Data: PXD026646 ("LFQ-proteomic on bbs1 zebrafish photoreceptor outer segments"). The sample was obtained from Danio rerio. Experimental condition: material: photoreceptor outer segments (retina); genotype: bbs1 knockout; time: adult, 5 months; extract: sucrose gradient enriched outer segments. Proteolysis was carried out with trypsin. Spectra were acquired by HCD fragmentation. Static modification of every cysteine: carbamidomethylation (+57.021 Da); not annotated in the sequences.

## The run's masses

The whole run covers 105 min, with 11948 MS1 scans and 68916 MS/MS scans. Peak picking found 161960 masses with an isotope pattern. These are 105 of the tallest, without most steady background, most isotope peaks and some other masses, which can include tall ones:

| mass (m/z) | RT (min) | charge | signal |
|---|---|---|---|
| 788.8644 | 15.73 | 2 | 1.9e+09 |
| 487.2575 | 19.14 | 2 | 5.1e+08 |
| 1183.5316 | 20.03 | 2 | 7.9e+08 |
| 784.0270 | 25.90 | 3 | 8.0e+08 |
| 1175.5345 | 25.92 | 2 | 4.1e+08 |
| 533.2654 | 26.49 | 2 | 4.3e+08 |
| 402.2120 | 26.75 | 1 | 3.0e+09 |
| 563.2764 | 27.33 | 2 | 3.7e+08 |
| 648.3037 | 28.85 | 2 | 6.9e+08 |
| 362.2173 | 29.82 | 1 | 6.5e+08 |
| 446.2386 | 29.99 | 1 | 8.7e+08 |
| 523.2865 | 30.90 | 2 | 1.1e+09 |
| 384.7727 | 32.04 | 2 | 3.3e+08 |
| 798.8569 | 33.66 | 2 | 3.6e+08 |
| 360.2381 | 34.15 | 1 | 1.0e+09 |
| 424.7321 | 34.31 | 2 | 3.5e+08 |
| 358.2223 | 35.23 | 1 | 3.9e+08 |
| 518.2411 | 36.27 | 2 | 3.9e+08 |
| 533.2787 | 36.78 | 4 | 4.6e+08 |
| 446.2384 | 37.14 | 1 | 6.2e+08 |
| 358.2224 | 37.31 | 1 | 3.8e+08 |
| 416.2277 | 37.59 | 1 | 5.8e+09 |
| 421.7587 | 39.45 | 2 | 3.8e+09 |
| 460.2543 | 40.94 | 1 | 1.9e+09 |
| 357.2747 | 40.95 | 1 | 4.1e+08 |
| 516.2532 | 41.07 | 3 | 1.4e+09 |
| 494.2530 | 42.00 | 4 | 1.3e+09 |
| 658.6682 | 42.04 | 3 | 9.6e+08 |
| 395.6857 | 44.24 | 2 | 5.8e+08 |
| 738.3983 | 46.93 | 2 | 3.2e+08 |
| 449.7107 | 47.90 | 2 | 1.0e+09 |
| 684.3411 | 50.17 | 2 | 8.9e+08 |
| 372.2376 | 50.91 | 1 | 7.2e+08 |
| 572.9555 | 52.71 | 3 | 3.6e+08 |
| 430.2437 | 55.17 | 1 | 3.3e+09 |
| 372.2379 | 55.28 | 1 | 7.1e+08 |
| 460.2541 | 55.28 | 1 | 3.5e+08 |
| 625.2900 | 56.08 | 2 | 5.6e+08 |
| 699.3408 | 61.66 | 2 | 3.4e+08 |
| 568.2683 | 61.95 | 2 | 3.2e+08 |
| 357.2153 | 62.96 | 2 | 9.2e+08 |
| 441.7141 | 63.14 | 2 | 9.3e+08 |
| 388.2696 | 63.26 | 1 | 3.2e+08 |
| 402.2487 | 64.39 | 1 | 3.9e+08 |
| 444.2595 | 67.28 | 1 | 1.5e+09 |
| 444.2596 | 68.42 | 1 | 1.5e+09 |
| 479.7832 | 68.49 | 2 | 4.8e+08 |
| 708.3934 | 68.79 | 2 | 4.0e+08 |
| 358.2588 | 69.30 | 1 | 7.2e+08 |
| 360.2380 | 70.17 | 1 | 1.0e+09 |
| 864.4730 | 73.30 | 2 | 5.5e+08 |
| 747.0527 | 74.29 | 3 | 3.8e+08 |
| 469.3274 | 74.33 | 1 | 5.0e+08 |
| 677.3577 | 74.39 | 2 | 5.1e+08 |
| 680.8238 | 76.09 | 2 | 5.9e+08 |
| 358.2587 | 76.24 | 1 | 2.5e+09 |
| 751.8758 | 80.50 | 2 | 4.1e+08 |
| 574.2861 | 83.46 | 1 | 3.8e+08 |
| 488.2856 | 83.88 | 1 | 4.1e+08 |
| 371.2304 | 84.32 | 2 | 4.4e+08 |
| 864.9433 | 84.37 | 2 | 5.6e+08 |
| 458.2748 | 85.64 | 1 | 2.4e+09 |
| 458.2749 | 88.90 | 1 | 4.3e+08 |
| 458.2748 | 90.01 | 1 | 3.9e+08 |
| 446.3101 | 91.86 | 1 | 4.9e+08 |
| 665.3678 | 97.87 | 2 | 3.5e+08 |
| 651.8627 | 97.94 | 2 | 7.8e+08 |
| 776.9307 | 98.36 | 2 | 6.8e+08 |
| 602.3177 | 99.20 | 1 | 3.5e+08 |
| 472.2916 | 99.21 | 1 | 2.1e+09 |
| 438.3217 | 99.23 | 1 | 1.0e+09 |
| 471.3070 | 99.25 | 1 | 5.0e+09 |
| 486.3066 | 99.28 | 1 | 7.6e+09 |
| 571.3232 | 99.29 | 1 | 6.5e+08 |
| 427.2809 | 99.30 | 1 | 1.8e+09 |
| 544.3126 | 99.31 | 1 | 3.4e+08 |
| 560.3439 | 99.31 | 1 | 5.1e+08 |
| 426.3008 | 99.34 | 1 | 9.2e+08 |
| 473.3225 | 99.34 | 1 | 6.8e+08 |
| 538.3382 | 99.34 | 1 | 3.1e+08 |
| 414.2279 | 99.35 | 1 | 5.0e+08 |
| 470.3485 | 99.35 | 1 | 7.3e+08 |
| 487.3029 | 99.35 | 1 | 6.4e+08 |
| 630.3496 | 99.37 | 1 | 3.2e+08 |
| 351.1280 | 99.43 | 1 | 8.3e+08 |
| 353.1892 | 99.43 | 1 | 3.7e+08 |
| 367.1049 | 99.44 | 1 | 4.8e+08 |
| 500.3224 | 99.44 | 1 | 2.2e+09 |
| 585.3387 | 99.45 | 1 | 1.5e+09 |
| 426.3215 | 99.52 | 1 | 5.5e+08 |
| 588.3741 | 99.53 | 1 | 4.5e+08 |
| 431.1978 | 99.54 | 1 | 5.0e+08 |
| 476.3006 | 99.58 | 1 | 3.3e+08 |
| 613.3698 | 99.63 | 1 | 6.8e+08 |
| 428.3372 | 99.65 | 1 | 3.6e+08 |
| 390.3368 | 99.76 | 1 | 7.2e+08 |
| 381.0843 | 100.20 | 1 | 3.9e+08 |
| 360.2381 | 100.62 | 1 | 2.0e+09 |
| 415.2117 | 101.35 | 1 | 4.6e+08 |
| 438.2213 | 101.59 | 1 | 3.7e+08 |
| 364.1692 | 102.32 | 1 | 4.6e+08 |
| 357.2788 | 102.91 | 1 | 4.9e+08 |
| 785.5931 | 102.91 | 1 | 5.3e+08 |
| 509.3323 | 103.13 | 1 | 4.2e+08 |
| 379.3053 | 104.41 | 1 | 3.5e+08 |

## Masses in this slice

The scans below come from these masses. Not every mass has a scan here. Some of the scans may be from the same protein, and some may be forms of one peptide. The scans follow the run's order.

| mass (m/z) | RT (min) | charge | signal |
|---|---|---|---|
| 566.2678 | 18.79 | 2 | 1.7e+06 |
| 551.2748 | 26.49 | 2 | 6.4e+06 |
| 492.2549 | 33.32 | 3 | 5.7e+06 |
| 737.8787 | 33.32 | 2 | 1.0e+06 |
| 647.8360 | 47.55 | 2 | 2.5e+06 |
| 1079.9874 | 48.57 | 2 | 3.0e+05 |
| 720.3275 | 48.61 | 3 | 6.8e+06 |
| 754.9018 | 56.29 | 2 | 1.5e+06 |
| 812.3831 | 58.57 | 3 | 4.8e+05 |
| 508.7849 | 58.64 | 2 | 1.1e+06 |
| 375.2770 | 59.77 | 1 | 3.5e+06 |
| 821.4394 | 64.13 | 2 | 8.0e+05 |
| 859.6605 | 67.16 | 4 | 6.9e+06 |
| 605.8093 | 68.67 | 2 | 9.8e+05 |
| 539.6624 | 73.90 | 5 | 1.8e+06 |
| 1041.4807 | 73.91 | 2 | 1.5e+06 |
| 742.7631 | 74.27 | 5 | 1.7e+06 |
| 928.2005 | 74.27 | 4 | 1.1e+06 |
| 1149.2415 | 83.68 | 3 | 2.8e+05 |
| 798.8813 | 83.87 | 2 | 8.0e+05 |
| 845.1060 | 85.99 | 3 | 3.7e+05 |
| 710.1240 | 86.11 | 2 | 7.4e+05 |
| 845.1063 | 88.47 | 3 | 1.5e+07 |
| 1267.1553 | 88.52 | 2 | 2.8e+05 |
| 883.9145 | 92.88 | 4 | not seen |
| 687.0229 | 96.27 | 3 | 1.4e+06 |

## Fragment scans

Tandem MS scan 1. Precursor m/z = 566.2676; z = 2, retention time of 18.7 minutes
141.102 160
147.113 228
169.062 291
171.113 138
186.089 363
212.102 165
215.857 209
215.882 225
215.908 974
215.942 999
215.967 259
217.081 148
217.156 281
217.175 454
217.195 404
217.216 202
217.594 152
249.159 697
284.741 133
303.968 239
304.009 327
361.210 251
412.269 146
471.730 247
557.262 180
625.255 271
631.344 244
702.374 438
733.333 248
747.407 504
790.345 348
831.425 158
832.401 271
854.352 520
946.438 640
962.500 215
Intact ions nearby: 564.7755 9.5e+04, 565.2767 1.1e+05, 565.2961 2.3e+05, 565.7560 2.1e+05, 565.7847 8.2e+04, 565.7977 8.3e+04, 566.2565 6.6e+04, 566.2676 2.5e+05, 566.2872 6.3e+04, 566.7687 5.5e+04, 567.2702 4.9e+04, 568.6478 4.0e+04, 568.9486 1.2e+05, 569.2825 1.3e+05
Call: GQDEANGVVDK [very high, 99%]
Ion assignments: 147.113 = y_1, 169.062 = b_2-17, 186.089 = b_2, 361.210 = y_3, 557.262 = p-18(2+), 631.344 = y_6, 702.374 = y_7, 831.425 = y_8

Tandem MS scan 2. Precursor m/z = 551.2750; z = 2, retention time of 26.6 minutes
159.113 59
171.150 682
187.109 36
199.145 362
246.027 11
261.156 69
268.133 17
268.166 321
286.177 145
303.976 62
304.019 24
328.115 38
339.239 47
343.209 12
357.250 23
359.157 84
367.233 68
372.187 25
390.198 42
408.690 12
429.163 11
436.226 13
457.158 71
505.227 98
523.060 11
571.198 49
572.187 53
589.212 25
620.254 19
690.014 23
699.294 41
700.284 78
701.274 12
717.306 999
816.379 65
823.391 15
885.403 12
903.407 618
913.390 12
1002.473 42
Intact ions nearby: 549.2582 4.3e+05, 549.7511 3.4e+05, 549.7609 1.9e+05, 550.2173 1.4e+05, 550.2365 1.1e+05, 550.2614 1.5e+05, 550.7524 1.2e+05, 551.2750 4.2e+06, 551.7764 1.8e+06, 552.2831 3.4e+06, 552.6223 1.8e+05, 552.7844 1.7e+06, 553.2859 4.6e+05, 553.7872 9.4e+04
Call: VVSVPDDENK [very high, 99%]
Ion assignments: 159.113 = internal-VS-28, 171.150 = a_2, 187.109 = internal-VS, 199.145 = b_2, 261.156 = y_2, 268.166 = b_3-18, 286.177 = b_3, 328.115 = internal-PDD, 359.157 = y_6(2+), 367.233 = b_4-18, 372.187 = y_3-18, 390.198 = y_3, 408.690 = y_7(2+), 457.158 = internal-PDDE, 505.227 = y_4, 571.198 = internal-PDDEN, 620.254 = y_5, 699.294 = y_6-18, 700.284 = y_6-17, 717.306 = y_6, 816.379 = y_7, 823.391 = b_8-18, 885.403 = y_8-18, 903.407 = y_8, 1002.473 = y_9

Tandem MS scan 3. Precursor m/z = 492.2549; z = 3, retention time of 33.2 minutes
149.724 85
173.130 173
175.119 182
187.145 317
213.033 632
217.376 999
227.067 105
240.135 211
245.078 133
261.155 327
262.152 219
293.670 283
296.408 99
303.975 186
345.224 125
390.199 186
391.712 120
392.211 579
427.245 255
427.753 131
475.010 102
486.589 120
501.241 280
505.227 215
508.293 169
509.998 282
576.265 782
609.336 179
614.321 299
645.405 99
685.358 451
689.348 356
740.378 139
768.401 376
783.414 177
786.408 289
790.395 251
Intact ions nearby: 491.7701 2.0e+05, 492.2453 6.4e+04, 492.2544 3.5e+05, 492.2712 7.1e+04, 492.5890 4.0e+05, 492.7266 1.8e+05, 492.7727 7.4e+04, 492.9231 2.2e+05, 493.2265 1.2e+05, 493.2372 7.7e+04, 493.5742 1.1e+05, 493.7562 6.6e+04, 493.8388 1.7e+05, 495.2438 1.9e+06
Call: TGRGEIATLADENK [very high, 99%]
Ion assignments: 261.155 = y_2, 390.199 = y_3, 501.241 = b_5, 505.227 = y_4, 576.265 = y_5, 614.321 = b_6, 685.358 = b_7, 689.348 = y_6, 768.401 = b_8-18, 786.408 = b_8, 790.395 = y_7

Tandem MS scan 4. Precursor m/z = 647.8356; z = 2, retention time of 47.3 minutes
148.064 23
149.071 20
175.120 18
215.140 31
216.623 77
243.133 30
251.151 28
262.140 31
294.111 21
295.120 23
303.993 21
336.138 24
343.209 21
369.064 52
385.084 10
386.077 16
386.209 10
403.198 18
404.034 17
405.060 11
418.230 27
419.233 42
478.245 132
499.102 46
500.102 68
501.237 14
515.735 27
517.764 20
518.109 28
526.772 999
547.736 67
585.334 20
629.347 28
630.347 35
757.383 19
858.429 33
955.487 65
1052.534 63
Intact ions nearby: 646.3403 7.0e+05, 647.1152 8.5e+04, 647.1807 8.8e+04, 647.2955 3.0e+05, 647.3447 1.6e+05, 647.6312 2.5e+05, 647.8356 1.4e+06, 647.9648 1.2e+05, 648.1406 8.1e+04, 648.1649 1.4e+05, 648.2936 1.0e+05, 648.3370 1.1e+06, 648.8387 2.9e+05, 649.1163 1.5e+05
Call: LEPPTGDELPAR [very high, 99%]
Ion assignments: 175.120 = y_1, 215.140 = a_2, 243.133 = b_2, 343.209 = y_3, 419.233 = b_4-18, 478.245 = y_9(2+), 517.764 = y_10-18(2+), 526.772 = y_10(2+), 585.334 = y_5, 757.383 = y_7, 858.429 = y_8, 955.487 = y_9, 1052.534 = y_10

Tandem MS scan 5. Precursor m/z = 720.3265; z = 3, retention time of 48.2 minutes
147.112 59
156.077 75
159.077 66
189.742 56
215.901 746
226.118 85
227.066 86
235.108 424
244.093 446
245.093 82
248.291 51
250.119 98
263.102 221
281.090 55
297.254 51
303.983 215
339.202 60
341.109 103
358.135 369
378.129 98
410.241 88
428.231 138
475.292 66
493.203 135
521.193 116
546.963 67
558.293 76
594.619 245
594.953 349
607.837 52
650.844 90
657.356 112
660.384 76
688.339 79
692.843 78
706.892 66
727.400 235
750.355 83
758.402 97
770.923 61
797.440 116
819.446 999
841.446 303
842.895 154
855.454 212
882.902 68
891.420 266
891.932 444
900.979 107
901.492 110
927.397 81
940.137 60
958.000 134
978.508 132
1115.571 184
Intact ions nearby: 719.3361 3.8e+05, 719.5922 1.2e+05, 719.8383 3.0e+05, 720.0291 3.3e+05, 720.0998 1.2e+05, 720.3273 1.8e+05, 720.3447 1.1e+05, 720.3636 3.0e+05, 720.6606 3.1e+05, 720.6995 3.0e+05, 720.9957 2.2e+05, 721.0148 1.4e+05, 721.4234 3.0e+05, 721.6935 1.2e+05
Call: DFDPGQDTYQHPPADGSALK [high, 90%]
Ion assignments: 147.112 = y_1, 235.108 = a_2, 244.093 = internal-ADG, 245.093 = b_2-18, 263.102 = b_2, 378.129 = b_3, 428.231 = y_9(2+), 475.292 = y_5, 594.619 = y_17(3+), 594.953 = y_17(3+) 13C, 692.843 = y_13(2+), 750.355 = y_14(2+), 758.402 = y_8, 842.895 = y_16(2+), 855.454 = y_9, 882.902 = y_17-17(2+), 891.420 = y_17(2+)

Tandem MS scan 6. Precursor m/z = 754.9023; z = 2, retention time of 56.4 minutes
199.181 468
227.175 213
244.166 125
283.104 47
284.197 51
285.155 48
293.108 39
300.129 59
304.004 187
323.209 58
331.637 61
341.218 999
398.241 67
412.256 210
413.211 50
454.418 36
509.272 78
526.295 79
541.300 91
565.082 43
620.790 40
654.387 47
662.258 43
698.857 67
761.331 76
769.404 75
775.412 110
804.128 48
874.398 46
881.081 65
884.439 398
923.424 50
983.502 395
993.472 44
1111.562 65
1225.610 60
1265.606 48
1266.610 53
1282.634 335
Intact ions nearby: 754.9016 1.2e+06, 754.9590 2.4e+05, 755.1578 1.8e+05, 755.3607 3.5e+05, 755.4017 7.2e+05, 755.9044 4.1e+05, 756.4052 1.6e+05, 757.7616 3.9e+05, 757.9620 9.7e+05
Call: LLGNQVDDIEAPPK [very high, 99%]
Ion assignments: 199.181 = a_2, 227.175 = b_2, 244.166 = y_2, 284.197 = b_3, 285.155 = internal-LGN, 300.129 = internal-GNQ, 323.209 = y_3-18, 341.218 = y_3, 398.241 = b_4, 412.256 = y_4, 509.272 = b_5-17, 526.295 = b_5, 541.300 = y_5, 654.387 = y_6, 769.404 = y_7, 884.439 = y_8, 983.502 = y_9, 1111.562 = y_10, 1225.610 = y_11, 1265.606 = y_12-17, 1266.610 = y_12-17 13C, 1282.634 = y_12

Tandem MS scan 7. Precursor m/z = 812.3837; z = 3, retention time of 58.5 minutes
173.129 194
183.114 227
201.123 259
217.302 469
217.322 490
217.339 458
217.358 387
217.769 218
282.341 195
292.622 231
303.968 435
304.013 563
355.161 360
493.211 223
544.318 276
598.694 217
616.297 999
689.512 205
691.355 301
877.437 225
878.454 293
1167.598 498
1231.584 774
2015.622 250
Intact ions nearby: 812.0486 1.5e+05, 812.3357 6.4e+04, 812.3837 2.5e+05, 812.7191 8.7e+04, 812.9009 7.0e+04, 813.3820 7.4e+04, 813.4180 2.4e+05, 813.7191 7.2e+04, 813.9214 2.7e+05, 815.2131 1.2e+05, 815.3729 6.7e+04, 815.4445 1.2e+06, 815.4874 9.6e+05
Call: unidentified

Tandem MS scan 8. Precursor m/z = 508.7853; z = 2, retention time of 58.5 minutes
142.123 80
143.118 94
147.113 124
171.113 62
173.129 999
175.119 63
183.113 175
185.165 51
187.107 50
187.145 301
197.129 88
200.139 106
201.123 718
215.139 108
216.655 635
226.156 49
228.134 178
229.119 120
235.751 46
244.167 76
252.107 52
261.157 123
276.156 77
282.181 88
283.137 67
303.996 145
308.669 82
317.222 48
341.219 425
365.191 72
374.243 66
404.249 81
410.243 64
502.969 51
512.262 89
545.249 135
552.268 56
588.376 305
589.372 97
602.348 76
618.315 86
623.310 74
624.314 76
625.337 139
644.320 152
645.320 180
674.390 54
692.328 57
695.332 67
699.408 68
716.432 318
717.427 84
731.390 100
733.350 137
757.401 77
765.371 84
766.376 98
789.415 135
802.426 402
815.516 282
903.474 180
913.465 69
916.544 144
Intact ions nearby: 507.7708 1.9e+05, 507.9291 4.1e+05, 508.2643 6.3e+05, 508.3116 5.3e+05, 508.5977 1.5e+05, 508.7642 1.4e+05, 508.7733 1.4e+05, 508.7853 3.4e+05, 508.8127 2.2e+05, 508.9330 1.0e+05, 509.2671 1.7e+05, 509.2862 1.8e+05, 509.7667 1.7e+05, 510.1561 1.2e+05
Call: LTAEDLLNK [very high, 99%]
Ion assignments: 147.113 = y_1, 187.145 = a_2, 197.129 = b_2-18, 215.139 = b_2, 244.167 = y_4(2+), 261.157 = y_2, 374.243 = y_3, 602.348 = y_5, 731.390 = y_6, 802.426 = y_7, 903.474 = y_8
Probable second peptide in the scan: VTVQALSGLK/2 at m/z 508.31, with 201.123 = b_2, 404.249 = y_4, 699.408 = b_7, 716.432 = y_7, 916.544 = y_9

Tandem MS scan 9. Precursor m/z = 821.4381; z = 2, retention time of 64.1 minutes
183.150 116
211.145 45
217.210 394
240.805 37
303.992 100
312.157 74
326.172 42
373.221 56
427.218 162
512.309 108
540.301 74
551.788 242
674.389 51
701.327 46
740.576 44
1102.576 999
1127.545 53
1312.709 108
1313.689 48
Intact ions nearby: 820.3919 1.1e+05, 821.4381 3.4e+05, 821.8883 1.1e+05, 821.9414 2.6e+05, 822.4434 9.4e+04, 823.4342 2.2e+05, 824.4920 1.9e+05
Call: LTDPIPTTETSITPR [high, 90%]
Ion assignments: 183.150 = internal-PI-28, 211.145 = internal-PI, 312.157 = b_3-18, 326.172 = internal-DPI, 373.221 = y_3, 427.218 = b_4, 512.309 = a_5, 540.301 = b_5, 551.788 = y_10(2+), 674.389 = y_6, 1102.576 = y_10, 1312.709 = y_12

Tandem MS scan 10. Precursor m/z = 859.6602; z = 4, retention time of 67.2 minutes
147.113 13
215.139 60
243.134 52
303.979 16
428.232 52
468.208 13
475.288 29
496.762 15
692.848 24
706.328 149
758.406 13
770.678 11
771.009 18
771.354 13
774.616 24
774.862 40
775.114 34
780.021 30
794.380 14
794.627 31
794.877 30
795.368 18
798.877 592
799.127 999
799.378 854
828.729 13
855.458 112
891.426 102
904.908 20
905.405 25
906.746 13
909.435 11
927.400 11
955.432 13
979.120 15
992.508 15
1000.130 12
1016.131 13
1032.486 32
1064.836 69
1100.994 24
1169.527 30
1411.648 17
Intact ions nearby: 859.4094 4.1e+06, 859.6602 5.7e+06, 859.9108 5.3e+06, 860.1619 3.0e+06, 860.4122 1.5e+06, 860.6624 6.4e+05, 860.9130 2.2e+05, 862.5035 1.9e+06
Call: LEPPTGDELPARDFDPGQDTYQHPPADGSALK selected as M+1 [high, 90%]
Ion assignments: 147.113 = y_1, 215.139 = a_2, 243.134 = b_2, 428.232 = y_9(2+), 475.288 = y_5, 496.762 = y_10(2+), 692.848 = y_13(2+), 758.406 = y_8, 774.616 = y_29(4+), 774.862 = y_29(4+) 13C, 775.114 = y_29(4+) 13C2, 798.877 = y_30(4+), 799.127 = y_30(4+) 13C, 799.378 = y_30(4+) 13C2, 855.458 = y_9, 891.426 = y_17(2+), 992.508 = y_10, 1000.130 = y_28(3+), 1032.486 = y_29(3+), 1064.836 = y_30(3+), 1411.648 = y_26-18(2+)

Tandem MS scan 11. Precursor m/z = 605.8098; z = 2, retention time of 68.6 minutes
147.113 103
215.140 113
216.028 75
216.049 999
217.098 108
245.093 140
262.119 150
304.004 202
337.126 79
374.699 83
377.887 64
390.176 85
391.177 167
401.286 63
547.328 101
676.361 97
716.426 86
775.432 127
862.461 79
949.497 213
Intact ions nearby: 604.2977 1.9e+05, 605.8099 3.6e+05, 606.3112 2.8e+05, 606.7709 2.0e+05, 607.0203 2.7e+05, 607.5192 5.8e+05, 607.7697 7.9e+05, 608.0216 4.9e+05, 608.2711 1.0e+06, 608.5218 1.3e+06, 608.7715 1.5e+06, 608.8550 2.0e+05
Call: FNSSVETWIK [very high, 99%]
Ion assignments: 147.113 = y_1, 245.093 = b_2-17, 262.119 = b_2, 547.328 = y_4, 676.361 = y_5, 775.432 = y_6, 862.461 = y_7, 949.497 = y_8

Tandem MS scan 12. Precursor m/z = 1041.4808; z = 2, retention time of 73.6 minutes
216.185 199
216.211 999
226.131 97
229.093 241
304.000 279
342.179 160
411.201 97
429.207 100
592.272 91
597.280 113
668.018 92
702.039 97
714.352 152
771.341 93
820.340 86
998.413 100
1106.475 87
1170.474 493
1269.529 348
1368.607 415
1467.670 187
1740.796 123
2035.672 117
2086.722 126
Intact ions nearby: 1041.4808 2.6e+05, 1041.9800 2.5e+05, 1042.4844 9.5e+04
Call: NNISWVVVGDENYGEGSSR [very high, 99%]
Ion assignments: 229.093 = b_2, 342.179 = b_3, 411.201 = b_4-18, 429.207 = b_4, 592.272 = y_6, 597.280 = b_5-18, 714.352 = b_6, 998.413 = y_9, 1170.474 = y_11, 1269.529 = y_12, 1368.607 = y_13, 1467.670 = y_14, 1740.796 = y_16

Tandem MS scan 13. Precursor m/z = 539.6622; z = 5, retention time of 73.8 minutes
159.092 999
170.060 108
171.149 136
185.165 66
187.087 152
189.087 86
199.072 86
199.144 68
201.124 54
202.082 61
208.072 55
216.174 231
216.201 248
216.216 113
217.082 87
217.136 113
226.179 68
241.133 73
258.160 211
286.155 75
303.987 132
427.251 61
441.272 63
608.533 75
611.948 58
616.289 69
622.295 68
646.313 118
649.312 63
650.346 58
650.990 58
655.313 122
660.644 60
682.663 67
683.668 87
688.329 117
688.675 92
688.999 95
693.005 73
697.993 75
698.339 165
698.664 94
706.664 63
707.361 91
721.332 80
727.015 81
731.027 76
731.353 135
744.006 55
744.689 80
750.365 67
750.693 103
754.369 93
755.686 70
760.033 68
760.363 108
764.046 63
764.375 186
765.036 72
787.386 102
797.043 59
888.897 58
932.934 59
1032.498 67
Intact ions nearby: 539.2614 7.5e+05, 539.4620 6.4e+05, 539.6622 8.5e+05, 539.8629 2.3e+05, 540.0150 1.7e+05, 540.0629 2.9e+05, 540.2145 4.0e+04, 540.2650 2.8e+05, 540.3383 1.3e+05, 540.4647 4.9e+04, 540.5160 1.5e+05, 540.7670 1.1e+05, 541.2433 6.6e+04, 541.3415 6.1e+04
Call: unassigned

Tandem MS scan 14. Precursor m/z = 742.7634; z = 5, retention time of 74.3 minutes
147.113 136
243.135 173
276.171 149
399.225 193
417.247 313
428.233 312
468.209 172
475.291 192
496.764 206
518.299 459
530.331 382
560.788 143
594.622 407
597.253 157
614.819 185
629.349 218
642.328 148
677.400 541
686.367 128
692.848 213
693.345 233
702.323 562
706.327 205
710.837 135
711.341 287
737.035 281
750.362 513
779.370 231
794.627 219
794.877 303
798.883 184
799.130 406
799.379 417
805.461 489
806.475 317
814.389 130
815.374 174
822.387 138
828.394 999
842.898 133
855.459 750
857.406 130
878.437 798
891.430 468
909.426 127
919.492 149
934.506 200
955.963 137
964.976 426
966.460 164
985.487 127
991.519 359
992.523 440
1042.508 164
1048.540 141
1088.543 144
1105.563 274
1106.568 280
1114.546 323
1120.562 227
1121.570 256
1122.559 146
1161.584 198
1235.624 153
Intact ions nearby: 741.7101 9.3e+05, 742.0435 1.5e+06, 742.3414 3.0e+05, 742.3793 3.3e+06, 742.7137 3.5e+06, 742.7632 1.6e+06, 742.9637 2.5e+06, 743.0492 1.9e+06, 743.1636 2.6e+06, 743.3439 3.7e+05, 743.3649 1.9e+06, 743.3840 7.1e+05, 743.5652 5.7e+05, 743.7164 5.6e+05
Against scan 5, this peptide measures about 1550.82 Da heavier. Recurring here: that scan's y_5, y_9, y_9(2+), y_13(2+), y_14(2+), y_16(2+), y_17(2+) and y_17(3+).
Call: FKLEPPTGDELPARDFDPGQDTYQHPPADGSALK [very high, 99%]
Ion assignments: 147.113 = y_1, 243.135 = internal-LE, 276.171 = b_2, 428.233 = y_9(2+), 468.209 = internal-PPTGD, 475.291 = y_5, 496.764 = y_10(2+), 518.299 = b_4, 560.788 = y_11(2+), 594.622 = y_17(3+), 597.253 = internal-PPTGDE, 642.328 = y_12(2+), 692.848 = y_13(2+), 693.345 = y_13(2+) 13C, 702.323 = internal-PARDFD, 750.362 = y_14(2+), 814.389 = y_15(2+), 828.394 = y_23(3+), 842.898 = y_16(2+), 855.459 = y_9, 891.430 = y_17(2+), 955.963 = b_17-18(2+), 964.976 = b_17(2+), 966.460 = y_27(3+), 992.523 = y_10, 1114.546 = b_10

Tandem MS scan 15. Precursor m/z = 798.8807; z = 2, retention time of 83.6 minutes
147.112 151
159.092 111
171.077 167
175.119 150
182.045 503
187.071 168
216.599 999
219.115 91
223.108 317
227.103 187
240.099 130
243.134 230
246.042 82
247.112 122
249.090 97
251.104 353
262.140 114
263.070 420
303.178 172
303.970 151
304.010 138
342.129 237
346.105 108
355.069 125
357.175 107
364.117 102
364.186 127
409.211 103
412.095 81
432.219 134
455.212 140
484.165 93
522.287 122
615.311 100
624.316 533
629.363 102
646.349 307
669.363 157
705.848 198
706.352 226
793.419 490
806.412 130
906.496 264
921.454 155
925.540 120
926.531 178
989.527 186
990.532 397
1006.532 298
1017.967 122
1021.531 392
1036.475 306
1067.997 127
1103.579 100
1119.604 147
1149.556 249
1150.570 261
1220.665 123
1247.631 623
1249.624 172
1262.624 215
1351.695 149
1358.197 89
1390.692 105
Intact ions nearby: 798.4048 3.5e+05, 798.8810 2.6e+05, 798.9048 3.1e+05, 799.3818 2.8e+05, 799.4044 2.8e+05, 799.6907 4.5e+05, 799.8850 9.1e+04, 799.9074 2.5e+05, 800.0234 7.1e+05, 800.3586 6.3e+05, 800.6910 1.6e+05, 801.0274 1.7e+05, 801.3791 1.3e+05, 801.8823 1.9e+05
Call: GEYPEDLFTLEQR [very high, 99%]
Ion assignments: 175.119 = y_1, 187.071 = b_2, 303.178 = y_2, 342.129 = internal-PED, 432.219 = y_3, 455.212 = internal-PEDL, 615.311 = y_10-18(2+), 624.316 = y_10(2+), 646.349 = y_5, 705.848 = y_11(2+), 706.352 = y_11(2+) 13C, 793.419 = y_6, 906.496 = y_7, 1021.531 = y_8, 1150.570 = y_9, 1247.631 = y_10

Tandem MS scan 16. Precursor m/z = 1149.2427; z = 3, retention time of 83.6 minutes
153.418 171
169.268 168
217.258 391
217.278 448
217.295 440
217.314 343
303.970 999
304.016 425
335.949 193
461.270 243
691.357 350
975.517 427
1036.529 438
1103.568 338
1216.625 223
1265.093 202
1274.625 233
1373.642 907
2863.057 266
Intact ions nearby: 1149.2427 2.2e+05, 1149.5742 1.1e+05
Call: IQSDVTHSAMFGVPVSQSTQQLQAATAEASLNK selected as M+1 [low, 60%] / anything else [low, 40%]
Ion assignments: 461.270 = y_4, 975.517 = y_10, 1036.529 = y_20(2+), 1103.568 = y_11, 1373.642 = b_13

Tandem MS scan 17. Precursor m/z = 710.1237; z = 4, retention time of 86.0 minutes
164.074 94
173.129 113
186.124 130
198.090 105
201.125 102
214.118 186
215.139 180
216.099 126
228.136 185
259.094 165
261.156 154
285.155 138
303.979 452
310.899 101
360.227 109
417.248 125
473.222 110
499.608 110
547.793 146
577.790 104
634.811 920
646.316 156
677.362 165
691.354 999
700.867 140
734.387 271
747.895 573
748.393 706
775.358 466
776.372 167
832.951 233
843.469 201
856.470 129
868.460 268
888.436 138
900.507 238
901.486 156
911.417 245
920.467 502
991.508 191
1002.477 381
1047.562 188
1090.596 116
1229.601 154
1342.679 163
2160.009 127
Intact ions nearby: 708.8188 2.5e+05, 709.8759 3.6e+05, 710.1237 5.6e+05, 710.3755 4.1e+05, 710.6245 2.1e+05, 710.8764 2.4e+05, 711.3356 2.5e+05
Call: FRGHLDNISNNLLIGAVNIENDGVNK selected as M+1 [very high, 99%]
Ion assignments: 173.129 = internal-IS-28, 186.124 = internal-VN-28, 201.125 = internal-IS, 214.118 = internal-VN, 228.136 = internal-NI, 261.156 = y_2, 285.155 = internal-AVN, 360.227 = y_3, 417.248 = y_4, 577.790 = b_10(2+), 634.811 = b_11(2+), 646.316 = y_6, 691.354 = b_12(2+), 747.895 = b_13(2+), 748.393 = b_13(2+) 13C, 775.358 = y_7, 832.951 = b_15(2+), 868.460 = b_16(2+), 888.436 = y_8, 1002.477 = y_9, 1047.562 = y_20-17(2+), 1229.601 = y_12, 1342.679 = y_13

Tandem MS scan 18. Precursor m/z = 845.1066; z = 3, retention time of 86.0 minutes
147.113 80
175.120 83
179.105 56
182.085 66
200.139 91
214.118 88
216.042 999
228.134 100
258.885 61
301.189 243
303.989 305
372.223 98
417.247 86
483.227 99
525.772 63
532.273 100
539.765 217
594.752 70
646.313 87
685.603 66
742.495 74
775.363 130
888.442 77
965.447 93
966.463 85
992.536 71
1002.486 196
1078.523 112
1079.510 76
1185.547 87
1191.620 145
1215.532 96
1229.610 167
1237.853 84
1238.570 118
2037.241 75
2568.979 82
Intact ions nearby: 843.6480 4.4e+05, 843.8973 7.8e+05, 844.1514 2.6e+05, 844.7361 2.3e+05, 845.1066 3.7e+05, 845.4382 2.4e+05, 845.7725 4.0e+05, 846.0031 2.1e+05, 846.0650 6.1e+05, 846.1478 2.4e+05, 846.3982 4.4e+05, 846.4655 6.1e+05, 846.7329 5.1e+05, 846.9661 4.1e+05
Call: GHLDNISNNLLIGAVNIENDGVNK [high, 90%]
Ion assignments: 147.113 = y_1, 228.134 = internal-GAV, 417.247 = y_4, 483.227 = b_9(2+), 532.273 = y_5, 539.765 = b_10(2+), 646.313 = y_6, 775.363 = y_7, 888.442 = y_8, 965.447 = b_9, 1002.486 = y_9, 1078.523 = b_10, 1191.620 = b_11, 1229.610 = y_12

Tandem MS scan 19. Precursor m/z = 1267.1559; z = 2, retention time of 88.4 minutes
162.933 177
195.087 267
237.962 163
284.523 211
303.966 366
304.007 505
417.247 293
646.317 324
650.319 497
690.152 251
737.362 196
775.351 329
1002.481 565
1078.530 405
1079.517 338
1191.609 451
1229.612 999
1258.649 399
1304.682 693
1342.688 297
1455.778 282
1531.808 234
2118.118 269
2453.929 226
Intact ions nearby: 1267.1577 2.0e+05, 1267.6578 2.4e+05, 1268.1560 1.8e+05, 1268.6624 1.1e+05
The same neutral mass as scan 18, at another charge, but 2 min later. The peaks in common include that scan's b_10, b_11, y_4, y_6, y_7, y_9 and y_12.
Call: GHLDNISNNLLIGAVNIENDGVNK [high, 90%]
Ion assignments: 195.087 = b_2, 417.247 = y_4, 646.317 = y_6, 650.319 = b_6, 737.362 = b_7, 775.351 = y_7, 1002.481 = y_9, 1078.530 = b_10, 1191.609 = b_11, 1229.612 = y_12, 1258.649 = p-17(2+), 1304.682 = b_12, 1342.688 = y_13, 1455.778 = y_14, 1531.808 = b_15

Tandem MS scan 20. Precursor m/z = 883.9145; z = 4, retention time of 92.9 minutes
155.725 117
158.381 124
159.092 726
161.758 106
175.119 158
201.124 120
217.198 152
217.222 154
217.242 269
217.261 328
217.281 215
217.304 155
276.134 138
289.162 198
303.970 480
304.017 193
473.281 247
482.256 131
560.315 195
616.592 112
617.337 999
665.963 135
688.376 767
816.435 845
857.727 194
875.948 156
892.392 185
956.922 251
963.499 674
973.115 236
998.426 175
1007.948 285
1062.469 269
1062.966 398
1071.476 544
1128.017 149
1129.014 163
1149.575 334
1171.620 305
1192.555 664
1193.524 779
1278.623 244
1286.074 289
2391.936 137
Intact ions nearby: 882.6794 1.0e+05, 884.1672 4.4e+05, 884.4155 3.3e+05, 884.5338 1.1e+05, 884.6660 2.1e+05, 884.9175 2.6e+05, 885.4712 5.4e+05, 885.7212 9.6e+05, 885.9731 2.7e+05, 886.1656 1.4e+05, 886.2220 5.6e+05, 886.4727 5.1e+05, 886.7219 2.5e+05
Call: HTDGSSETIELNHTFNETQIEWFQAGSALNR [high, 90%]
Ion assignments: 159.092 = imm(W), 175.119 = y_1, 276.134 = internal-FQ, 289.162 = y_2, 473.281 = y_4, 482.256 = y_9(2+), 560.315 = y_5, 617.337 = y_6, 688.376 = y_7, 816.435 = y_8, 892.392 = b_16(2+), 956.922 = b_17(2+), 963.499 = y_9, 998.426 = b_18-18(2+), 1062.469 = b_19-18(2+), 1062.966 = b_19-17(2+), 1071.476 = b_19(2+), 1128.017 = b_20(2+), 1149.575 = y_10, 1192.555 = b_21(2+), 1278.623 = y_11

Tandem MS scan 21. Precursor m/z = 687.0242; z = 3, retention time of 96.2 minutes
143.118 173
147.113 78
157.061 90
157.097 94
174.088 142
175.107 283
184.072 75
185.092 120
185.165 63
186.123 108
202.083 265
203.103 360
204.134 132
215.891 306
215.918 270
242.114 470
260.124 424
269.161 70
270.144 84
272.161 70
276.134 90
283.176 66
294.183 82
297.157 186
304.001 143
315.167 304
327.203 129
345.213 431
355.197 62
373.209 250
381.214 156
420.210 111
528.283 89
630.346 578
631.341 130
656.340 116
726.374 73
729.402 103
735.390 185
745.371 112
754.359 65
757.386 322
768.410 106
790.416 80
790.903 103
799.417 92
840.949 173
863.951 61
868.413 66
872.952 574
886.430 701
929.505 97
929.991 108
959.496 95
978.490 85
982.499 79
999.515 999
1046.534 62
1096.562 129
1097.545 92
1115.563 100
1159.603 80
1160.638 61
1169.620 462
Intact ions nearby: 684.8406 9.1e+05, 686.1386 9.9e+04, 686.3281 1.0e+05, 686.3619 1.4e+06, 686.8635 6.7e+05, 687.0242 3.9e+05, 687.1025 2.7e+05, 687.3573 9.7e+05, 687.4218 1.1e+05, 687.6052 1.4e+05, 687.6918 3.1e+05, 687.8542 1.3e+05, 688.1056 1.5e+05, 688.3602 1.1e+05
Call: NSIFQLM[+15.9949]IHTLDPLSEGK [very high, 99%]
Ion assignments: 147.113 = y_1, 174.088 = a_2, 184.072 = b_2-18, 186.123 = y_2-18, 202.083 = b_2, 204.134 = y_2, 297.157 = b_3-18, 315.167 = b_3, 420.210 = y_4, 630.346 = y_6, 735.390 = y_13(2+), 745.371 = y_7, 790.416 = y_14-18(2+), 790.903 = y_14-17(2+), 799.417 = y_14(2+), 840.949 = y_15-64(2+), 863.951 = b_15(2+), 872.952 = y_15(2+), 1096.562 = y_10
Probable second peptide in the scan: TTGIIETQFSFK/2 at m/z 686.36, with 203.103 = b_2, 260.124 = b_3, 294.183 = y_2, 373.209 = b_4, 381.214 = y_3, 528.283 = y_4, 656.340 = y_5, 757.386 = y_6, 886.430 = y_7, 999.515 = y_8, 1169.620 = y_10

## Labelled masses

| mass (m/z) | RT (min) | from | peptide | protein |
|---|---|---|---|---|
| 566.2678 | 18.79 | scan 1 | GQDEANGVVDK | a variant or close relative of slc24a2 |
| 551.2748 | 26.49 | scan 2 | VVSVPDDENK | slc24a2 |
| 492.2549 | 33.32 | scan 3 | TGRGEIATLADENK | aco2 |
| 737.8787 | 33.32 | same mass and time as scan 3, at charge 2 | TGRGEIATLADENK | aco2 |
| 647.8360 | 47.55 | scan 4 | LEPPTGDELPAR | aco2 |
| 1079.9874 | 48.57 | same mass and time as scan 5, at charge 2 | DFDPGQDTYQHPPADGSALK | aco2 |
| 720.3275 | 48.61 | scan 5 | DFDPGQDTYQHPPADGSALK | aco2 |
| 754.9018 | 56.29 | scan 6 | LLGNQVDDIEAPPK | slc24a2 |
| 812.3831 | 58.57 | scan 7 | not assigned | - |
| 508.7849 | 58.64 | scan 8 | LTAEDLLNK | aak1b |
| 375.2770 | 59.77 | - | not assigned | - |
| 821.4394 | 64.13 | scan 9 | LTDPIPTTETSITPR | aak1b |
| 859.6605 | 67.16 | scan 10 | LEPPTGDELPARDFDPGQDTYQHPPADGSALK selected as M+1 | aco2 |
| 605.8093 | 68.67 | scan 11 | FNSSVETWIK | slc24a2 |
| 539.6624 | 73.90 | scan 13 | not assigned | - |
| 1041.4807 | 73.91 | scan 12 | NNISWVVVGDENYGEGSSR | aco2 |
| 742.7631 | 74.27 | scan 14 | FKLEPPTGDELPARDFDPGQDTYQHPPADGSALK | aco2 |
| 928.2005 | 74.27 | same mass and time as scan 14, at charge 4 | FKLEPPTGDELPARDFDPGQDTYQHPPADGSALK | aco2 |
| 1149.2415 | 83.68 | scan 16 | IQSDVTHSAMFGVPVSQSTQQLQAATAEASLNK selected as M+1 (uncertain) | aak1b, if the peptide is right |
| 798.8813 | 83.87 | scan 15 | GEYPEDLFTLEQR | slc24a2 |
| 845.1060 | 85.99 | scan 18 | GHLDNISNNLLIGAVNIENDGVNK | aco2 |
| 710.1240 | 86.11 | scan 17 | FRGHLDNISNNLLIGAVNIENDGVNK selected as M+1 | aco2 |
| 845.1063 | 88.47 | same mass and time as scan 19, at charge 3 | GHLDNISNNLLIGAVNIENDGVNK | aco2 |
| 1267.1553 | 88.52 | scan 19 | GHLDNISNNLLIGAVNIENDGVNK | aco2 |
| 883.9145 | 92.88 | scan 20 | HTDGSSETIELNHTFNETQIEWFQAGSALNR | aco2 |
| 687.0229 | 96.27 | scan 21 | NSIFQLM[+15.9949]IHTLDPLSEGK | slc24a2 |

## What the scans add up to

- Scans 1, 2, 6, 11, 15 and 21: 6 peptides of Sodium/potassium/calcium exchanger 2-like isoform X1 (slc24a2, A0AC58JFG3) or of its close relatives.
- Scans 3, 4, 5, 10, 12, 14, 17, 18, 19 and 20: 9 peptides of Aconitate hydratase, mitochondrial (aco2, Q6PEI6). These scans cover residues 312-325, 524-557, 608-633, 655-673 and 746-776 of its 782 residues.
- Scans 8 and 9: 2 peptides of AP2-associated protein kinase 1 isoform X1 (aak1b, A0AC58GNB5). These scans cover residues 356-370 and 656-664 of its 1055 residues. Scan 16 may belong here too.